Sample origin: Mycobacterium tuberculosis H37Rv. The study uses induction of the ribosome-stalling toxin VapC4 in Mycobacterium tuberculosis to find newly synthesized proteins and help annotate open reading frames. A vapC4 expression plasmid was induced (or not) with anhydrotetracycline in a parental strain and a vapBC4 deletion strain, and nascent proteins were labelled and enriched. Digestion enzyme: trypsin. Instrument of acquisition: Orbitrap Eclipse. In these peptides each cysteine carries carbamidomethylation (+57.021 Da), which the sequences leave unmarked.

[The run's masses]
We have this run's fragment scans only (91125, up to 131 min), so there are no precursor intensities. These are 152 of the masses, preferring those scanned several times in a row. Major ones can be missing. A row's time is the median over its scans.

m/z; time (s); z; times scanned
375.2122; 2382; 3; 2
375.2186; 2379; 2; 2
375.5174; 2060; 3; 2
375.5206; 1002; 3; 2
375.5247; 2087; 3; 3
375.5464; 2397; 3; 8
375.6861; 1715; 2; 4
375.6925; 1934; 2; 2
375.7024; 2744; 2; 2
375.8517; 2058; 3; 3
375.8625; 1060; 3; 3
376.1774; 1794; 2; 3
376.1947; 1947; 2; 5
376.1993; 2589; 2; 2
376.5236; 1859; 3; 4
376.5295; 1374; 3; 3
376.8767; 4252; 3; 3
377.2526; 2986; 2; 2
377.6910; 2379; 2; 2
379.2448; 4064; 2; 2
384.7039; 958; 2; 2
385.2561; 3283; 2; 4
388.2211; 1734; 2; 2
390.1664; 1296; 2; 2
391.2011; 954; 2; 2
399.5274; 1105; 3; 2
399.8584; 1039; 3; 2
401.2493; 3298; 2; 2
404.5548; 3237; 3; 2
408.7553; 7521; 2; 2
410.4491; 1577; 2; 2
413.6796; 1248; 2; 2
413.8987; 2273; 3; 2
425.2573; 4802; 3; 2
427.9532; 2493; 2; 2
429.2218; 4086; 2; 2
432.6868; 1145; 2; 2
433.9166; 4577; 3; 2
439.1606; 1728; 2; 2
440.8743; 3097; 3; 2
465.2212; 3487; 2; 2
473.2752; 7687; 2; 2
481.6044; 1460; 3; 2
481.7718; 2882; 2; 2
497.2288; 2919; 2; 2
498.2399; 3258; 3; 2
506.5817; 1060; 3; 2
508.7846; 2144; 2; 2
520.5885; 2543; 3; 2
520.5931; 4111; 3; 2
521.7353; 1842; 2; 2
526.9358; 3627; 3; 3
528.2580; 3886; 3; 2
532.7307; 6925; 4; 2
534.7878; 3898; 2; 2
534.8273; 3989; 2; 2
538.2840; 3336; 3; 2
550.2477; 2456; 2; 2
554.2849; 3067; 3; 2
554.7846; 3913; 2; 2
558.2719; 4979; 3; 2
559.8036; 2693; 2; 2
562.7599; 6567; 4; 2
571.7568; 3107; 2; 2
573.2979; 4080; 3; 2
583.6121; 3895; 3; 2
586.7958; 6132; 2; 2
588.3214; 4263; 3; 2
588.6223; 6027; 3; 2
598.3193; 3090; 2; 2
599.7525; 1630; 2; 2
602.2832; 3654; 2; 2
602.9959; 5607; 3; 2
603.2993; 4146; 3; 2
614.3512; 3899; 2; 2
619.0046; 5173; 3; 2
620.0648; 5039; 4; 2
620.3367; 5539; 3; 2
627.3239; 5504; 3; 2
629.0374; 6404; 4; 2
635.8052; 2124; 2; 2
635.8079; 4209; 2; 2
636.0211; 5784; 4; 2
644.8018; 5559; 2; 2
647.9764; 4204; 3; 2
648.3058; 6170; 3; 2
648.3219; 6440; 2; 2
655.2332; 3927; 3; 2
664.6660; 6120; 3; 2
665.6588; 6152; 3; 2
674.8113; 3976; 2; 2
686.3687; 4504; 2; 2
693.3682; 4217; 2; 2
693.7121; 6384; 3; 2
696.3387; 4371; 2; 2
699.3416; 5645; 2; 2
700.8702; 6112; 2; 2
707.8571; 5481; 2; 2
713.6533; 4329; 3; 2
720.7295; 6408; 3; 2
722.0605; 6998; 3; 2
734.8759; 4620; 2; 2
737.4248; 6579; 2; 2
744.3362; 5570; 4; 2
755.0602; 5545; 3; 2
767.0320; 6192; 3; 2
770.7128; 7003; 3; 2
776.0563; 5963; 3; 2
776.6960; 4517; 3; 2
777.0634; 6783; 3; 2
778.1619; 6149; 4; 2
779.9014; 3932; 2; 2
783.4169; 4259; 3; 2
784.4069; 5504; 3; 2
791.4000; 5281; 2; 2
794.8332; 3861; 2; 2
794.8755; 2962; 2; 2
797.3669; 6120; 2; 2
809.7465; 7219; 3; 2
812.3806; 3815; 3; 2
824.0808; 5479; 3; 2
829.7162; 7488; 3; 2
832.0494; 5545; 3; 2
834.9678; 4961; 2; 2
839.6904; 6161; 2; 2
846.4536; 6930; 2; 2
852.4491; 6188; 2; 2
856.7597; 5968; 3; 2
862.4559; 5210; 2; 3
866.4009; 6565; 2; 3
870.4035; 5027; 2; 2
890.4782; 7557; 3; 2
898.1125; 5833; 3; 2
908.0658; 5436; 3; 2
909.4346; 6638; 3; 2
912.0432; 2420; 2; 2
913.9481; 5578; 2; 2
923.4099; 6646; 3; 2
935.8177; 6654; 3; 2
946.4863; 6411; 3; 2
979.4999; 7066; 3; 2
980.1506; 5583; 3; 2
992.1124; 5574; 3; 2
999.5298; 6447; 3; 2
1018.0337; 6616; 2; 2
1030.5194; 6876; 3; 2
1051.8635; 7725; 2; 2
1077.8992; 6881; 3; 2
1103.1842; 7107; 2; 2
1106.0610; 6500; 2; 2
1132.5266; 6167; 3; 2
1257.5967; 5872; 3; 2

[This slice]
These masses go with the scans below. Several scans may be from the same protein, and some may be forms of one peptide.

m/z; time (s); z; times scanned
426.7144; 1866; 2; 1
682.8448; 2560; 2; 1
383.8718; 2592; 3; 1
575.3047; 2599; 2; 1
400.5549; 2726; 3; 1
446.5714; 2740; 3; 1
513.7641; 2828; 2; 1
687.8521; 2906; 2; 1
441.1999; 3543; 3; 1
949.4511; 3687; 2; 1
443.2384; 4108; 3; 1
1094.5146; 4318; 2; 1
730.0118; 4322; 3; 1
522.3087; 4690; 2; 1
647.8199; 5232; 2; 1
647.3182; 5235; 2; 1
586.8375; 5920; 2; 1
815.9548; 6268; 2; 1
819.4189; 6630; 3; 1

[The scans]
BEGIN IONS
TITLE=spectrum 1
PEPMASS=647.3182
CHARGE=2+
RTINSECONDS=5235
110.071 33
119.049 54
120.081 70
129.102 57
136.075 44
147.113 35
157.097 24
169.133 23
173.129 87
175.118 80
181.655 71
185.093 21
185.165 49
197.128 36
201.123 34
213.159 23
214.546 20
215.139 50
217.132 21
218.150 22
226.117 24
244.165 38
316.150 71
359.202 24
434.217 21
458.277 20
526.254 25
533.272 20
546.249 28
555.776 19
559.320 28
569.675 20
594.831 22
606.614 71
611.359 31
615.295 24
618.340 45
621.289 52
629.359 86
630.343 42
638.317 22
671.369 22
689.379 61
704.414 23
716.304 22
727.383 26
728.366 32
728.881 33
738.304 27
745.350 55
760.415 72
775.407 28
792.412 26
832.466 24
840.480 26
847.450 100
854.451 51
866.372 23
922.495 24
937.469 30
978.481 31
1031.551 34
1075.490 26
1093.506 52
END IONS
Plausible peptides:
1. SLDMSAAALAGMR 99%
From: Mycocerosic acid synthase-like polyketide synthase (pks5, O53901)
Peaks accounted for: 173.129 [a2]; 175.118 [y1]; 201.123 [b2]; 316.150 [b3]; 434.217 [y4]; 618.340 [y6]; 638.317 [prec-H2O²⁺]; 689.379 [y7]; 760.415 [y8]; 847.450 [y9]; 978.481 [y10]; 1075.490 [y11-H2O]; 1093.506 [y11]

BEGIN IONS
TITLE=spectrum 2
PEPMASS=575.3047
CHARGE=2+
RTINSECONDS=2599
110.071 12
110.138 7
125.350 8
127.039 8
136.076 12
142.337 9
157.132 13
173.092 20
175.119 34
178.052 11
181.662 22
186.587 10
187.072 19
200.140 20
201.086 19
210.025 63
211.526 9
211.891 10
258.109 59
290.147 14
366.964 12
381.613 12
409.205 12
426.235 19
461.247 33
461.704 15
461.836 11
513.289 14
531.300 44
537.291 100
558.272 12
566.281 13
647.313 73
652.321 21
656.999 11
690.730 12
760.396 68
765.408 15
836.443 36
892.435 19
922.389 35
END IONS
Plausible peptides:
1. EAIAIDPQHR 99%
From: Mycocerosic acid synthase-like polyketide synthase (pks5, O53901)
Peaks accounted for: 110.071 [Imm-H]; 173.092 [a2]; 175.119 [y1]; 201.086 [b2]; 537.291 [y4]; 652.321 [y5]; 765.408 [y6]; 836.443 [y7]
Likely co-fragmented peptide: ADAMLADAQSR, charge 2, m/z 574.77; its peaks: 187.072 [b2]; 258.109 [b3]; 461.247 [y4]; 647.313 [y6]; 760.396 [y7]

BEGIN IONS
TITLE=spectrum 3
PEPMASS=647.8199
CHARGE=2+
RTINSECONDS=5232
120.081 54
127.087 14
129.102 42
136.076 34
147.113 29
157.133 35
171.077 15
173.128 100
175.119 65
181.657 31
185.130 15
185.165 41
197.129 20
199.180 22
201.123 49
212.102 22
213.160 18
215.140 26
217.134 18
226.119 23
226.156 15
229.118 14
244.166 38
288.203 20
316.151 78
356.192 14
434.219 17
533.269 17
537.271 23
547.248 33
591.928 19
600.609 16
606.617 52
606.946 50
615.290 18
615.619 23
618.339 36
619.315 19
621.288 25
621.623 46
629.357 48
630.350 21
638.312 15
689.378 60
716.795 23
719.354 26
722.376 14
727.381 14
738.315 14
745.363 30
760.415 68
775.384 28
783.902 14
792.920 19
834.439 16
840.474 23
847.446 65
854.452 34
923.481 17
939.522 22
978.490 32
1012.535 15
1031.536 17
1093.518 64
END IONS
Plausible peptides:
1. SLDMSAAALAGMR via the M+1 peak 99%
From: Mycocerosic acid synthase-like polyketide synthase (pks5, O53901)
Peaks accounted for: 173.128 [a2]; 175.119 [y1]; 201.123 [b2]; 316.151 [b3]; 434.219 [y4]; 618.339 [y6]; 638.312 [prec-H2O²⁺]; 689.378 [y7]; 760.415 [y8]; 847.446 [y9]; 978.490 [y10]; 1093.518 [y11]

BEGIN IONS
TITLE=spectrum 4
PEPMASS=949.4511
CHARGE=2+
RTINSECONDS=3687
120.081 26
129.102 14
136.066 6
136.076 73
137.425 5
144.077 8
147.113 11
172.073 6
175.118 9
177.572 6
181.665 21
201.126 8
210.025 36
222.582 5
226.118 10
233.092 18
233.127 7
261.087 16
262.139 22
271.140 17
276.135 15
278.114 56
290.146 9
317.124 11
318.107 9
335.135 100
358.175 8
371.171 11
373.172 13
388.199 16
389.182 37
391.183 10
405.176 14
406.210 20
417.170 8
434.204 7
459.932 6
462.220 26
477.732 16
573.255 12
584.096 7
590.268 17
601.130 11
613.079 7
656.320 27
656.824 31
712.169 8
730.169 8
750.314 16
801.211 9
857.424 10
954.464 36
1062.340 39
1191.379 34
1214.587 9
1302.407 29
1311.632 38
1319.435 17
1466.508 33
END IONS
Plausible peptides:
1. EVATGEPPYPPAVGQDDR 90%
From: Mycocerosic acid synthase-like polyketide synthase (pks5, O53901)
Peaks accounted for: 136.076 [Imm-Y]; 175.118 [y1]; 201.126 [a2]; 290.146 [y2]; 358.175 [int(PPY)]; 405.176 [y3]; 477.732 [y9²⁺]; 656.320 [y12²⁺]; 656.824 [y12²⁺ isotope]; 857.424 [y8]; 954.464 [y9]; 1214.587 [y11]; 1311.632 [y12]

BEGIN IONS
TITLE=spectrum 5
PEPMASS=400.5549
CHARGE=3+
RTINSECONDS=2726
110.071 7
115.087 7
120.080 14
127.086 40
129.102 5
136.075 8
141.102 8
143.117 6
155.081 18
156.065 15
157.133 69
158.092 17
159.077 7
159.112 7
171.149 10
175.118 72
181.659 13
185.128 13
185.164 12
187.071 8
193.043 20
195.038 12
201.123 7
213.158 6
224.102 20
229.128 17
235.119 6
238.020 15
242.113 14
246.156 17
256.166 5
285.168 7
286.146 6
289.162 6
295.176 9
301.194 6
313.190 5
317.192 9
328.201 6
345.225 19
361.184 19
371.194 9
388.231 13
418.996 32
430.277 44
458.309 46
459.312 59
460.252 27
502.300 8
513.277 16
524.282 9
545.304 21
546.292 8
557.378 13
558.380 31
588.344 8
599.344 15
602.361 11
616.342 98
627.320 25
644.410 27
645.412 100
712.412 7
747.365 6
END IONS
Plausible peptides:
1. RQLDNIVGER 90%
From: Keratin, type II cytoskeletal 6B (KRT6B, P04259, Homo sapiens) (or a close relative), a common contaminant
Peaks accounted for: 158.092 [y1-NH3]; 175.118 [y1]; 285.168 [b2]; 286.146 [y2-H2O]; 361.184 [y3]; 460.252 [y4]; 513.277 [b4]; 627.320 [b5]
Likely co-fragmented peptide: AIADIAAR, charge 2, m/z 400.73; its peaks: 185.128 [b2]; 246.156 [y2]; 256.166 [b3]; 317.192 [y3]; 371.194 [b4]; 430.277 [y4]; 545.304 [y5]; 616.342 [y6]

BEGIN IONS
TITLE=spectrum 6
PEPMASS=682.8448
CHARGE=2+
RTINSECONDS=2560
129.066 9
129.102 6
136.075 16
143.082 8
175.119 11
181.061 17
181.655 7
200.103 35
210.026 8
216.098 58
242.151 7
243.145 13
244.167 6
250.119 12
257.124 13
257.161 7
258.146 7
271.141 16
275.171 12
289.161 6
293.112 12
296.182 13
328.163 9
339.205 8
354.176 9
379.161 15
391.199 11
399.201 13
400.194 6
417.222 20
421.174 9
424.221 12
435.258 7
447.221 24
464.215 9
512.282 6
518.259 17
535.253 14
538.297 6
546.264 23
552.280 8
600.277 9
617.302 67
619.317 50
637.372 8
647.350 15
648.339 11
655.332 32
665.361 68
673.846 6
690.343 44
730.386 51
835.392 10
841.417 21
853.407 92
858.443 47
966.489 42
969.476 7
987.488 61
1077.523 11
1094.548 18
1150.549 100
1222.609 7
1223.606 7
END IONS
Plausible peptides:
1. AAGAQIYATAGNEK 99%
From: Mycocerosic acid synthase-like polyketide synthase (pks5, O53901)
Peaks accounted for: 129.102 [y1-H2O]; 136.075 [Imm-Y]; 143.082 [b2]; 200.103 [b3]; 243.145 [a4]; 257.124 [int(GAQ)]; 258.146 [y2-H2O]; 271.141 [b4]; 328.163 [int(AGAQ)]; 399.201 [b5]; 447.221 [y4]; 512.282 [b6]; 518.259 [y5]; 673.846 [prec-H2O²⁺]; 690.343 [y7]; 835.392 [y8-H2O]; 853.407 [y8]; 966.489 [y9]; 1077.523 [y10-NH3]; 1094.548 [y10]; 1222.609 [y12]; 1223.606 [y12 isotope]

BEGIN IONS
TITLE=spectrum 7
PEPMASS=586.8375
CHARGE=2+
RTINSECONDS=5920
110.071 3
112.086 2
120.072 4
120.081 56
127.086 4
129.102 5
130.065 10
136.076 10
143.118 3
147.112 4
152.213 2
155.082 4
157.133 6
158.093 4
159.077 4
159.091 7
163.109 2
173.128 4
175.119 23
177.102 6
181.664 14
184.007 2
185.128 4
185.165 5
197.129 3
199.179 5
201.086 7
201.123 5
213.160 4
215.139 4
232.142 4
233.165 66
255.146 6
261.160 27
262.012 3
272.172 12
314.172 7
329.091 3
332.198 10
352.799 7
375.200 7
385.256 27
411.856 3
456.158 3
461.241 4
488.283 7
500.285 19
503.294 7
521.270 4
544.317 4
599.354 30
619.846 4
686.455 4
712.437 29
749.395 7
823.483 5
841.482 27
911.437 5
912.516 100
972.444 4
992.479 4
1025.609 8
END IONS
Plausible peptides:
1. FLAELVDLPR 99%
From: Mycocerosic acid synthase-like polyketide synthase (pks5, O53901)
Peaks accounted for: 112.086 [Imm-R-NH3]; 120.081 [Imm-F]; 157.133 [int(LA-CO)]; 158.093 [y1-NH3]; 175.119 [y1]; 185.128 [int(LA)]; 185.165 [int(LV-CO)]; 201.086 [int(AE)]; 213.160 [int(LV)]; 233.165 [a2]; 255.146 [y2-NH3]; 261.160 [b2]; 272.172 [y2]; 314.172 [int(LAE)]; 332.198 [b3]; 385.256 [y3]; 461.241 [b4]; 500.285 [y4]; 599.354 [y5]; 712.437 [y6]; 841.482 [y7]; 912.516 [y8]; 1025.609 [y9]

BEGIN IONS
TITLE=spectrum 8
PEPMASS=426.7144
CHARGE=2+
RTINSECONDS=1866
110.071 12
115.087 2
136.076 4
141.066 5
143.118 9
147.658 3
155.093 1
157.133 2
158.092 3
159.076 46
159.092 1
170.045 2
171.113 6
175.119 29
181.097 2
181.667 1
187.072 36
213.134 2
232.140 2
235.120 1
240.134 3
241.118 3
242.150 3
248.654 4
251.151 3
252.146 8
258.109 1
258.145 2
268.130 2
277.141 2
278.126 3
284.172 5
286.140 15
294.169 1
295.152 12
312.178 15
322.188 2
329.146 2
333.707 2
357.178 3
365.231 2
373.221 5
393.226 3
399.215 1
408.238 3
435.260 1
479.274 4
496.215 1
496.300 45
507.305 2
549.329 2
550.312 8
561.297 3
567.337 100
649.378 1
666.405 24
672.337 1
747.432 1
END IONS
Plausible peptides:
1. YQTLDGR 90%
From: Mycocerosic acid synthase-like polyketide synthase (pks5, O53901)
Peaks accounted for: 136.076 [Imm-Y]; 158.092 [y1-NH3]; 175.119 [y1]; 232.140 [y2]; 561.297 [y5]; 672.337 [y6-NH3]
Likely co-fragmented peptide: DAVAAIHR, charge 2, m/z 426.74; its peaks: 187.072 [b2]; 286.140 [b3]; 312.178 [y2]; 357.178 [b4]; 496.300 [y4]; 567.337 [y5]; 666.405 [y6]

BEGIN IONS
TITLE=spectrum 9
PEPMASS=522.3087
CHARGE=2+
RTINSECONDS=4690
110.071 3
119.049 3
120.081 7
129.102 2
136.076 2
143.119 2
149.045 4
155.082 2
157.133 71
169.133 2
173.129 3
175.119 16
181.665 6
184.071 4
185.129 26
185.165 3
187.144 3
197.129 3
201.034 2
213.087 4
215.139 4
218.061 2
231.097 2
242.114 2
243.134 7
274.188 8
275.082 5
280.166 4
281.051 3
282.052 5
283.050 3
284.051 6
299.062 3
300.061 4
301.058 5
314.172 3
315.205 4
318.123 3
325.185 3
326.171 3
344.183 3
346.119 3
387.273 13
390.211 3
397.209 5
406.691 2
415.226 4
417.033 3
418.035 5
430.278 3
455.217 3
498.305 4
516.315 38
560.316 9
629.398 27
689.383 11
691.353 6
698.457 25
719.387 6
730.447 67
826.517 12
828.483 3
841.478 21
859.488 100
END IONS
Plausible peptides:
1. ALETIELVR 99%
From: Mycocerosic acid synthase-like polyketide synthase (pks5, O53901)
Peaks accounted for: 157.133 [a2]; 175.119 [y1]; 185.129 [b2]; 187.144 [int(TI-CO)]; 197.129 [int(TI-H2O)]; 213.087 [int(ET-H2O)]; 215.139 [int(TI)]; 231.097 [int(ET)]; 243.134 [int(LE)]; 274.188 [y2]; 314.172 [b3]; 315.205 [y5²⁺]; 326.171 [int(LET-H2O)]; 344.183 [int(LET)]; 387.273 [y3]; 397.209 [b4-H2O]; 498.305 [y4-H2O]; 516.315 [y4]; 629.398 [y5]; 730.447 [y6]; 841.478 [y7-H2O]; 859.488 [y7]
Likely co-fragmented peptide: GCGAPLLSLR, charge 2, m/z 522.29; its peaks: 218.061 [b2]; 275.082 [b3]; 346.119 [b4]; 698.457 [y6]; 826.517 [y8]

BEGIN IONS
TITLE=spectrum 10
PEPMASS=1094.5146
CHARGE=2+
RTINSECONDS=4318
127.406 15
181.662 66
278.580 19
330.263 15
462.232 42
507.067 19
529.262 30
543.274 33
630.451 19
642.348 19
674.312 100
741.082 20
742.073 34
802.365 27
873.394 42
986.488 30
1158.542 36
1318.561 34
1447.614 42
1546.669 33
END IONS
Plausible peptides:
1. AIGSDVVVECGDIAQPDTADR 99%
From: Mycocerosic acid synthase-like polyketide synthase (pks5, O53901)
Peaks accounted for: 462.232 [y4]; 543.274 [b6]; 642.348 [b7]; 674.312 [y6]; 802.365 [y7]; 873.394 [y8]; 986.488 [y9]; 1158.542 [y11]; 1318.561 [y12]; 1447.614 [y13]; 1546.669 [y14]

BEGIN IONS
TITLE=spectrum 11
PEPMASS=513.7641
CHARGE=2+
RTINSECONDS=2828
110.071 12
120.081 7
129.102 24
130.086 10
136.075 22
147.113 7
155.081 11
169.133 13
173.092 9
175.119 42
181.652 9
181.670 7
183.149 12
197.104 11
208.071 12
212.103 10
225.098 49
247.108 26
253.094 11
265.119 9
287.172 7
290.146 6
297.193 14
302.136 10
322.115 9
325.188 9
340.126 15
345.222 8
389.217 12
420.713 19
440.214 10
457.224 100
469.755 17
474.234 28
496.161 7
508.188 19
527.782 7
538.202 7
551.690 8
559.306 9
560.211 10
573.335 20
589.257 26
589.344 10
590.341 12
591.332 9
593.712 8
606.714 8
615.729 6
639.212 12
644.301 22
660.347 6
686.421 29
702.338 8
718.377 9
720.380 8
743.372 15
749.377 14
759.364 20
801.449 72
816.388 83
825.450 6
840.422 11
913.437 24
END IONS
Plausible peptides:
1. LPGGIDSPDR 99%
From: Mycocerosic acid synthase-like polyketide synthase (pks5, O53901)
Peaks accounted for: 175.119 [y1]; 183.149 [a2]; 212.103 [int(PGG)]; 290.146 [y2]; 297.193 [a4]; 325.188 [b4]; 440.214 [int(PGGID)]; 457.224 [y9²⁺]; 474.234 [y4]; 589.257 [y5]; 702.338 [y6]; 759.364 [y7]; 816.388 [y8]; 913.437 [y9]
Likely co-fragmented peptide: SHDLVEGIR, charge 2, m/z 513.27; its peaks: 225.098 [b2]; 340.126 [b3]; 345.222 [y3]; 573.335 [y5]; 686.421 [y6]; 801.449 [y7]

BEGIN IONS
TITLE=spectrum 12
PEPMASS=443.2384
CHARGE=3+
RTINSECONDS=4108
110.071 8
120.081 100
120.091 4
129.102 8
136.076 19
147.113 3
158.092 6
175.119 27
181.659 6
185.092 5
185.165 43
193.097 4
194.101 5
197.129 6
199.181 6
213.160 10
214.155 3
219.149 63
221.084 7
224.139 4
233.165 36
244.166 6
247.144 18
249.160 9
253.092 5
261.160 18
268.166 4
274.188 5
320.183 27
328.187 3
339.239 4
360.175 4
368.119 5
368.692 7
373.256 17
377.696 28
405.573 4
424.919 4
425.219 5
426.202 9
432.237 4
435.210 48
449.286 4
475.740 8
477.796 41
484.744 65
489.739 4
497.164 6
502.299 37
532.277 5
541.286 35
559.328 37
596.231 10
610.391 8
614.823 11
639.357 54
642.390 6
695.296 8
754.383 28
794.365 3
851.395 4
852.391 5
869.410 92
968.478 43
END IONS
Plausible peptides:
1. VFLVDDHEVVR 99%
From: DNA-binding transcriptional activator DevR/DosR (devR, P9WMF9)
Peaks accounted for: 110.071 [Imm-H]; 120.081 [Imm-F]; 158.092 [y1-NH3]; 175.119 [y1]; 185.165 [int(LV-CO)]; 213.160 [int(LV)]; 219.149 [a2]; 233.165 [int(FL-CO)]; 247.144 [b2]; 253.092 [int(DH)]; 261.160 [int(FL)]; 274.188 [y2]; 320.183 [y5²⁺]; 328.187 [int(LVD)]; 368.119 [int(DDH)]; 368.692 [y6-H2O²⁺]; 373.256 [y3]; 377.696 [y6²⁺]; 426.202 [y7-H2O²⁺]; 435.210 [y7²⁺]; 475.740 [y8-H2O²⁺]; 484.744 [y8²⁺]; 497.164 [int(DDHE)]; 502.299 [y4]; 532.277 [y9-H2O²⁺]; 541.286 [y9²⁺]; 614.823 [y10²⁺]; 639.357 [y5]; 754.383 [y6]; 851.395 [y7-H2O]; 852.391 [y7-NH3]; 869.410 [y7]; 968.478 [y8]

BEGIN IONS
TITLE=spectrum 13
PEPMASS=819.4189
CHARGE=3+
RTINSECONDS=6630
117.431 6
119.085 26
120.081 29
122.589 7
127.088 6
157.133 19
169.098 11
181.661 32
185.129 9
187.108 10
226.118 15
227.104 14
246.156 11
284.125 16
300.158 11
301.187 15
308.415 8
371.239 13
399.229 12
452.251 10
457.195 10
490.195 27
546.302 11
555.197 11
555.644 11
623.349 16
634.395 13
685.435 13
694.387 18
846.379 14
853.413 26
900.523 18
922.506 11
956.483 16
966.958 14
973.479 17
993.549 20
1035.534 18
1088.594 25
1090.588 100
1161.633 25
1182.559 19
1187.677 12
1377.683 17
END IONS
Plausible peptides:
1. LADWVDAQGPELAPADLAYTLAR 90%
From: Mycocerosic acid synthase-like polyketide synthase (pks5, O53901)
Peaks accounted for: 157.133 [a2]; 185.129 [b2]; 246.156 [y2]; 284.125 [int(GPE)]; 300.158 [b3]; 623.349 [y5]; 694.387 [y6]; 922.506 [y8]; 993.549 [y9]; 1090.588 [y10]; 1161.633 [y11]; 1182.559 [b11]

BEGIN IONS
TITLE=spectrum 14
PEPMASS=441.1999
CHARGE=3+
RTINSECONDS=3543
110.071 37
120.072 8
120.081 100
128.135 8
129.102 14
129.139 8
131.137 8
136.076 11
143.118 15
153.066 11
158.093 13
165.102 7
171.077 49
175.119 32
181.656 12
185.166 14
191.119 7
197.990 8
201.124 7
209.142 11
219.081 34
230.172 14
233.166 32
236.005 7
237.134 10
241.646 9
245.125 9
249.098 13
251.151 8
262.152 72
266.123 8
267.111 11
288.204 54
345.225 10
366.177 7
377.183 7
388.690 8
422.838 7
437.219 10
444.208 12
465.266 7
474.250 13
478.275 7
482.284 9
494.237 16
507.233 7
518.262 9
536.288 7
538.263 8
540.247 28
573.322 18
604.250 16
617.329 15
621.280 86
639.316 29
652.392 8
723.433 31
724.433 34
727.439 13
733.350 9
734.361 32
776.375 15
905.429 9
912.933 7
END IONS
Plausible peptides:
1. DMGIEHVYDSR 99%
From: Mycocerosic acid synthase-like polyketide synthase (pks5, O53901)
Peaks accounted for: 110.071 [Imm-H]; 136.076 [Imm-Y]; 158.093 [y1-NH3]; 175.119 [y1]; 219.081 [a2]; 245.125 [y2-NH3]; 262.152 [y2]; 377.183 [y3]; 388.690 [y6²⁺]; 437.219 [int(GIEH)]; 444.208 [y7-H2O²⁺]; 538.263 [y9²⁺]; 540.247 [y4]; 639.316 [y5]; 776.375 [y6]; 905.429 [y7]
Likely co-fragmented peptide: LDHQPIVDDIR, charge 3, m/z 440.90; its peaks: 288.204 [y2]; 366.177 [b3]; 494.237 [b4]; 518.262 [y4]; 617.329 [y5]

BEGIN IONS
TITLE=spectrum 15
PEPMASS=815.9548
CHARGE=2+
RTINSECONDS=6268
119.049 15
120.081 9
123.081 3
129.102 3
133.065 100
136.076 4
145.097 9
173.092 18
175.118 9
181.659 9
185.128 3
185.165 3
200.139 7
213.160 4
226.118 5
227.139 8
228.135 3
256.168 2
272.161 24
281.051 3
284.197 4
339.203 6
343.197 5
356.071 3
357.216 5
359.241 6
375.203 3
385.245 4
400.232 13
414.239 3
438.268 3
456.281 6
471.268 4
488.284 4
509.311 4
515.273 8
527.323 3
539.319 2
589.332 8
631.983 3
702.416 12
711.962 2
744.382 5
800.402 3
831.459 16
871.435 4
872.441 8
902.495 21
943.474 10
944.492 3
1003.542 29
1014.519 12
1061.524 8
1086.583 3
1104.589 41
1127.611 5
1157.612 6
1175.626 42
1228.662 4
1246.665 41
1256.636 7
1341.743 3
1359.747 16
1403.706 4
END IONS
Plausible peptides:
1. TAVLAATTAELTEALR 99%
From: Mycocerosic acid synthase-like polyketide synthase (pks5, O53901)
Peaks accounted for: 145.097 [a2]; 173.092 [b2]; 175.118 [y1]; 185.128 [int(LA)]; 185.165 [int(VL-CO)]; 213.160 [int(VL)]; 256.168 [int(LAA)]; 272.161 [b3]; 284.197 [int(AVL)]; 357.216 [int(LAAT)]; 359.241 [y3]; 385.245 [b4]; 438.268 [b5-H2O]; 456.281 [b5]; 488.284 [y4]; 509.311 [b6-H2O]; 527.323 [b6]; 589.332 [y5]; 702.416 [y6]; 831.459 [y7]; 902.495 [y8]; 1003.542 [y9]; 1086.583 [y10-H2O]; 1104.589 [y10]; 1157.612 [y11-H2O]; 1175.626 [y11]; 1228.662 [y12-H2O]; 1246.665 [y12]; 1341.743 [y13-H2O]; 1359.747 [y13]
Likely co-fragmented peptide: NLFELAAQCLAPGAR, charge 2, m/z 815.92; its peaks: 228.135 [b2]; 375.203 [b3]; 400.232 [y4]; 471.268 [y5]; 744.382 [y7]; 872.441 [y8]; 943.474 [y9]; 1014.519 [y10]; 1256.636 [y12]; 1403.706 [y13]

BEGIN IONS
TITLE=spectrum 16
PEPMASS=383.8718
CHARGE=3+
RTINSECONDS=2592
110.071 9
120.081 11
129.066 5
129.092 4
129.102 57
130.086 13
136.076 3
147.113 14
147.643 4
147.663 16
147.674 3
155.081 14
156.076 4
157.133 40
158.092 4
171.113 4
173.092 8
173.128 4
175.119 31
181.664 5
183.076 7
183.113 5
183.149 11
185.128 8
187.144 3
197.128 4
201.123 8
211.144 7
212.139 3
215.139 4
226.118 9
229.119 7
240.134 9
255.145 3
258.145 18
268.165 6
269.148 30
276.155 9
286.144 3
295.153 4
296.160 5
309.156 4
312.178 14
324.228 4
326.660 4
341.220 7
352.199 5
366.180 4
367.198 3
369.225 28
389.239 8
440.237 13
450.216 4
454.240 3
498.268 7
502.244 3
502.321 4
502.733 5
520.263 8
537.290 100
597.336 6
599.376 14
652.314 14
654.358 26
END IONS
Same neutral mass as scan 2, in a different charge state and at about the same time. Recurring here: that scan's y1, y4 and y5.
Plausible peptides:
1. EAIAIDPQHR 99%
From: Mycocerosic acid synthase-like polyketide synthase (pks5, O53901)
Peaks accounted for: 110.071 [Imm-H]; 158.092 [y1-NH3]; 173.092 [a2]; 175.119 [y1]; 183.076 [b2-H2O]; 269.148 [y4²⁺]; 295.153 [y2-NH3]; 296.160 [b3-H2O]; 312.178 [y2]; 326.660 [y5²⁺]; 367.198 [b4-H2O]; 440.237 [y3]; 520.263 [y4-NH3]; 537.290 [y4]; 652.314 [y5]

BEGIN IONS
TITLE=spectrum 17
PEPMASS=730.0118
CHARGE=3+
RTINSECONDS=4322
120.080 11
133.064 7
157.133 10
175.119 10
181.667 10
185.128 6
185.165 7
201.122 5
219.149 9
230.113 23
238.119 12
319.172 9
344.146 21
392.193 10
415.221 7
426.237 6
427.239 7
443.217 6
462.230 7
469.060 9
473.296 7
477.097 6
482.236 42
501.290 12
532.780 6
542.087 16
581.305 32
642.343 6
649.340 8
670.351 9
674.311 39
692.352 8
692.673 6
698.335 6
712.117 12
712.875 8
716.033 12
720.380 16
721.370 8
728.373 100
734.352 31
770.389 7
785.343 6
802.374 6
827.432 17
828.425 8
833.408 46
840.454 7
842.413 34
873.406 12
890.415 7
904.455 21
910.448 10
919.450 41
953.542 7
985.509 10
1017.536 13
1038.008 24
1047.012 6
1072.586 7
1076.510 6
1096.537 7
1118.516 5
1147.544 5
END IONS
Same neutral mass as scan 10, at another charge and at about the same time. The peaks in common include scan 10's b7, y4, y6, y7 and y8.
Plausible peptides:
1. AIGSDVVVECGDIAQPDTADR 90%
From: Mycocerosic acid synthase-like polyketide synthase (pks5, O53901)
Peaks accounted for: 157.133 [a2]; 175.119 [y1]; 185.128 [b2]; 462.230 [y4]; 642.343 [b7]; 674.311 [y6]; 785.343 [y7-NH3]; 802.374 [y7]; 873.406 [y8]
Likely co-fragmented peptide: ALAAGQHAPGVVSHQDGSPGPGTVFVYSGR, charge 4, m/z 730.62; its peaks: 319.172 [y3]; 482.236 [y4]; 581.305 [y5]; 649.340 [b7]; 720.380 [b8]; 728.373 [y6]; 985.509 [y9]; 1072.586 [b12]

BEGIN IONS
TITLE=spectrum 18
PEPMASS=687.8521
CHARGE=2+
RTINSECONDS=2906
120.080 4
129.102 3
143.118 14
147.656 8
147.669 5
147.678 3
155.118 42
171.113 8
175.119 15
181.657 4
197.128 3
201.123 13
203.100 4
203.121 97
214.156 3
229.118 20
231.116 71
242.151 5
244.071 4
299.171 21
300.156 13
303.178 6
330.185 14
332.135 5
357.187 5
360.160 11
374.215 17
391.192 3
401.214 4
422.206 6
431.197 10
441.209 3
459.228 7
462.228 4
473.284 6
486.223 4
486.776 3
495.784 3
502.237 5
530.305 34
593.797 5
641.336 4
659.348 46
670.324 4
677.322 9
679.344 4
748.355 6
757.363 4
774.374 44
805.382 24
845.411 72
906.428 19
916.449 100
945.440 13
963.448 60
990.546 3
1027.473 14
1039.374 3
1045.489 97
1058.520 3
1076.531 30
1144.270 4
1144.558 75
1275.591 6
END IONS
Plausible peptides:
1. GLQLGTGASQASER 99%
From: Mycocerosic acid synthase-like polyketide synthase (pks5, O53901)
Peaks accounted for: 143.118 [a2]; 171.113 [b2]; 175.119 [y1]; 299.171 [b3]; 391.192 [y3]; 462.228 [y4]; 593.797 [y12-H2O²⁺]; 659.348 [y13²⁺]; 677.322 [y6]; 679.344 [prec-NH3²⁺]; 748.355 [y7]; 805.382 [y8]; 906.428 [y9]; 945.440 [y10-H2O]; 963.448 [y10]; 1058.520 [y11-H2O]; 1076.531 [y11]
Likely co-fragmented peptide: VMVEAADEGVAQR, charge 2, m/z 687.84; its peaks: 231.116 [b2]; 303.178 [y2]; 330.185 [b3]; 374.215 [y3]; 459.228 [b4]; 473.284 [y4]; 530.305 [y5]; 774.374 [y7]; 845.411 [y8]; 916.449 [y9]; 1045.489 [y10]; 1144.558 [y11]; 1275.591 [y12]

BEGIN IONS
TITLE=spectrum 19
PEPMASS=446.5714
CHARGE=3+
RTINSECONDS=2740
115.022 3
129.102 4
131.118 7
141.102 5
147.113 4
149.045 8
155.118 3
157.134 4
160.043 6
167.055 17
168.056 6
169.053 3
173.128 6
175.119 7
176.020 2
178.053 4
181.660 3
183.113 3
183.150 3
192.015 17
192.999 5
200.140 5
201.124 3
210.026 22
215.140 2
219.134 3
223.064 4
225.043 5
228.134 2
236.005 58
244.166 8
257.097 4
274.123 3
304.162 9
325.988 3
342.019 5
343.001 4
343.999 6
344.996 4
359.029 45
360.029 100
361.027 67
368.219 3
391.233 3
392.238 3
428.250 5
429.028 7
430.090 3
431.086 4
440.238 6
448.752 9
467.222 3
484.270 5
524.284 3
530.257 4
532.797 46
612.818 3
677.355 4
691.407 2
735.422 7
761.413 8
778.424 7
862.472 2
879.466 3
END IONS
Plausible peptides:
1. LCPAPLRPEER 99%
From: Mycocerosic acid synthase-like polyketide synthase (pks5, O53901)
Peaks accounted for: 175.119 [y1]; 274.123 [b2]; 304.162 [y2]; 440.238 [y7-NH3²⁺]; 448.752 [y7²⁺]; 484.270 [y8²⁺]; 524.284 [y9-NH3²⁺]; 530.257 [y4]; 532.797 [y9²⁺]; 612.818 [y10²⁺]; 879.466 [y7-NH3]

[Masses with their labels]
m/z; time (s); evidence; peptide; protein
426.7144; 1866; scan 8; YQTLDGR; pks5
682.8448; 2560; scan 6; AAGAQIYATAGNEK; pks5
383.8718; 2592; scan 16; EAIAIDPQHR; pks5
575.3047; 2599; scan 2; EAIAIDPQHR; pks5
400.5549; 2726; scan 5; RQLDNIVGER; KRT6B of Homo sapiens (or a close relative), a contaminant
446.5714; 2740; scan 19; LCPAPLRPEER; pks5
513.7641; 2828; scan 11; LPGGIDSPDR; pks5
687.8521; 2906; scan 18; GLQLGTGASQASER; pks5
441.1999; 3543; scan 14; DMGIEHVYDSR; pks5
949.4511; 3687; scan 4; EVATGEPPYPPAVGQDDR; pks5
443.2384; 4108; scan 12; VFLVDDHEVVR; devR
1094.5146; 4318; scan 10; AIGSDVVVECGDIAQPDTADR; pks5
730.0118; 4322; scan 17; AIGSDVVVECGDIAQPDTADR; pks5
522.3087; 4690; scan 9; ALETIELVR; pks5
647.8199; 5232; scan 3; SLDMSAAALAGMR via the M+1 peak; pks5
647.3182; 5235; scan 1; SLDMSAAALAGMR; pks5
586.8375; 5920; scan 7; FLAELVDLPR; pks5
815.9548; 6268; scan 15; TAVLAATTAELTEALR; pks5
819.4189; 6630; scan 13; LADWVDAQGPELAPADLAYTLAR; pks5

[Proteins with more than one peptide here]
- Scans 1, 2, 3, 4, 6, 7, 8, 9, 10, 11, 13, 14, 15, 16, 17, 18 and 19: 14 peptides of Mycocerosic acid synthase-like polyketide synthase (pks5, O53901). These scans cover residues 26-35, 96-105, 479-501, 510-543, 828-840, 1179-1192, 1399-1409, 1470-1476, 1581-1594, 1601-1611, 1804-1833 and 2015-2024 of its 2108 residues.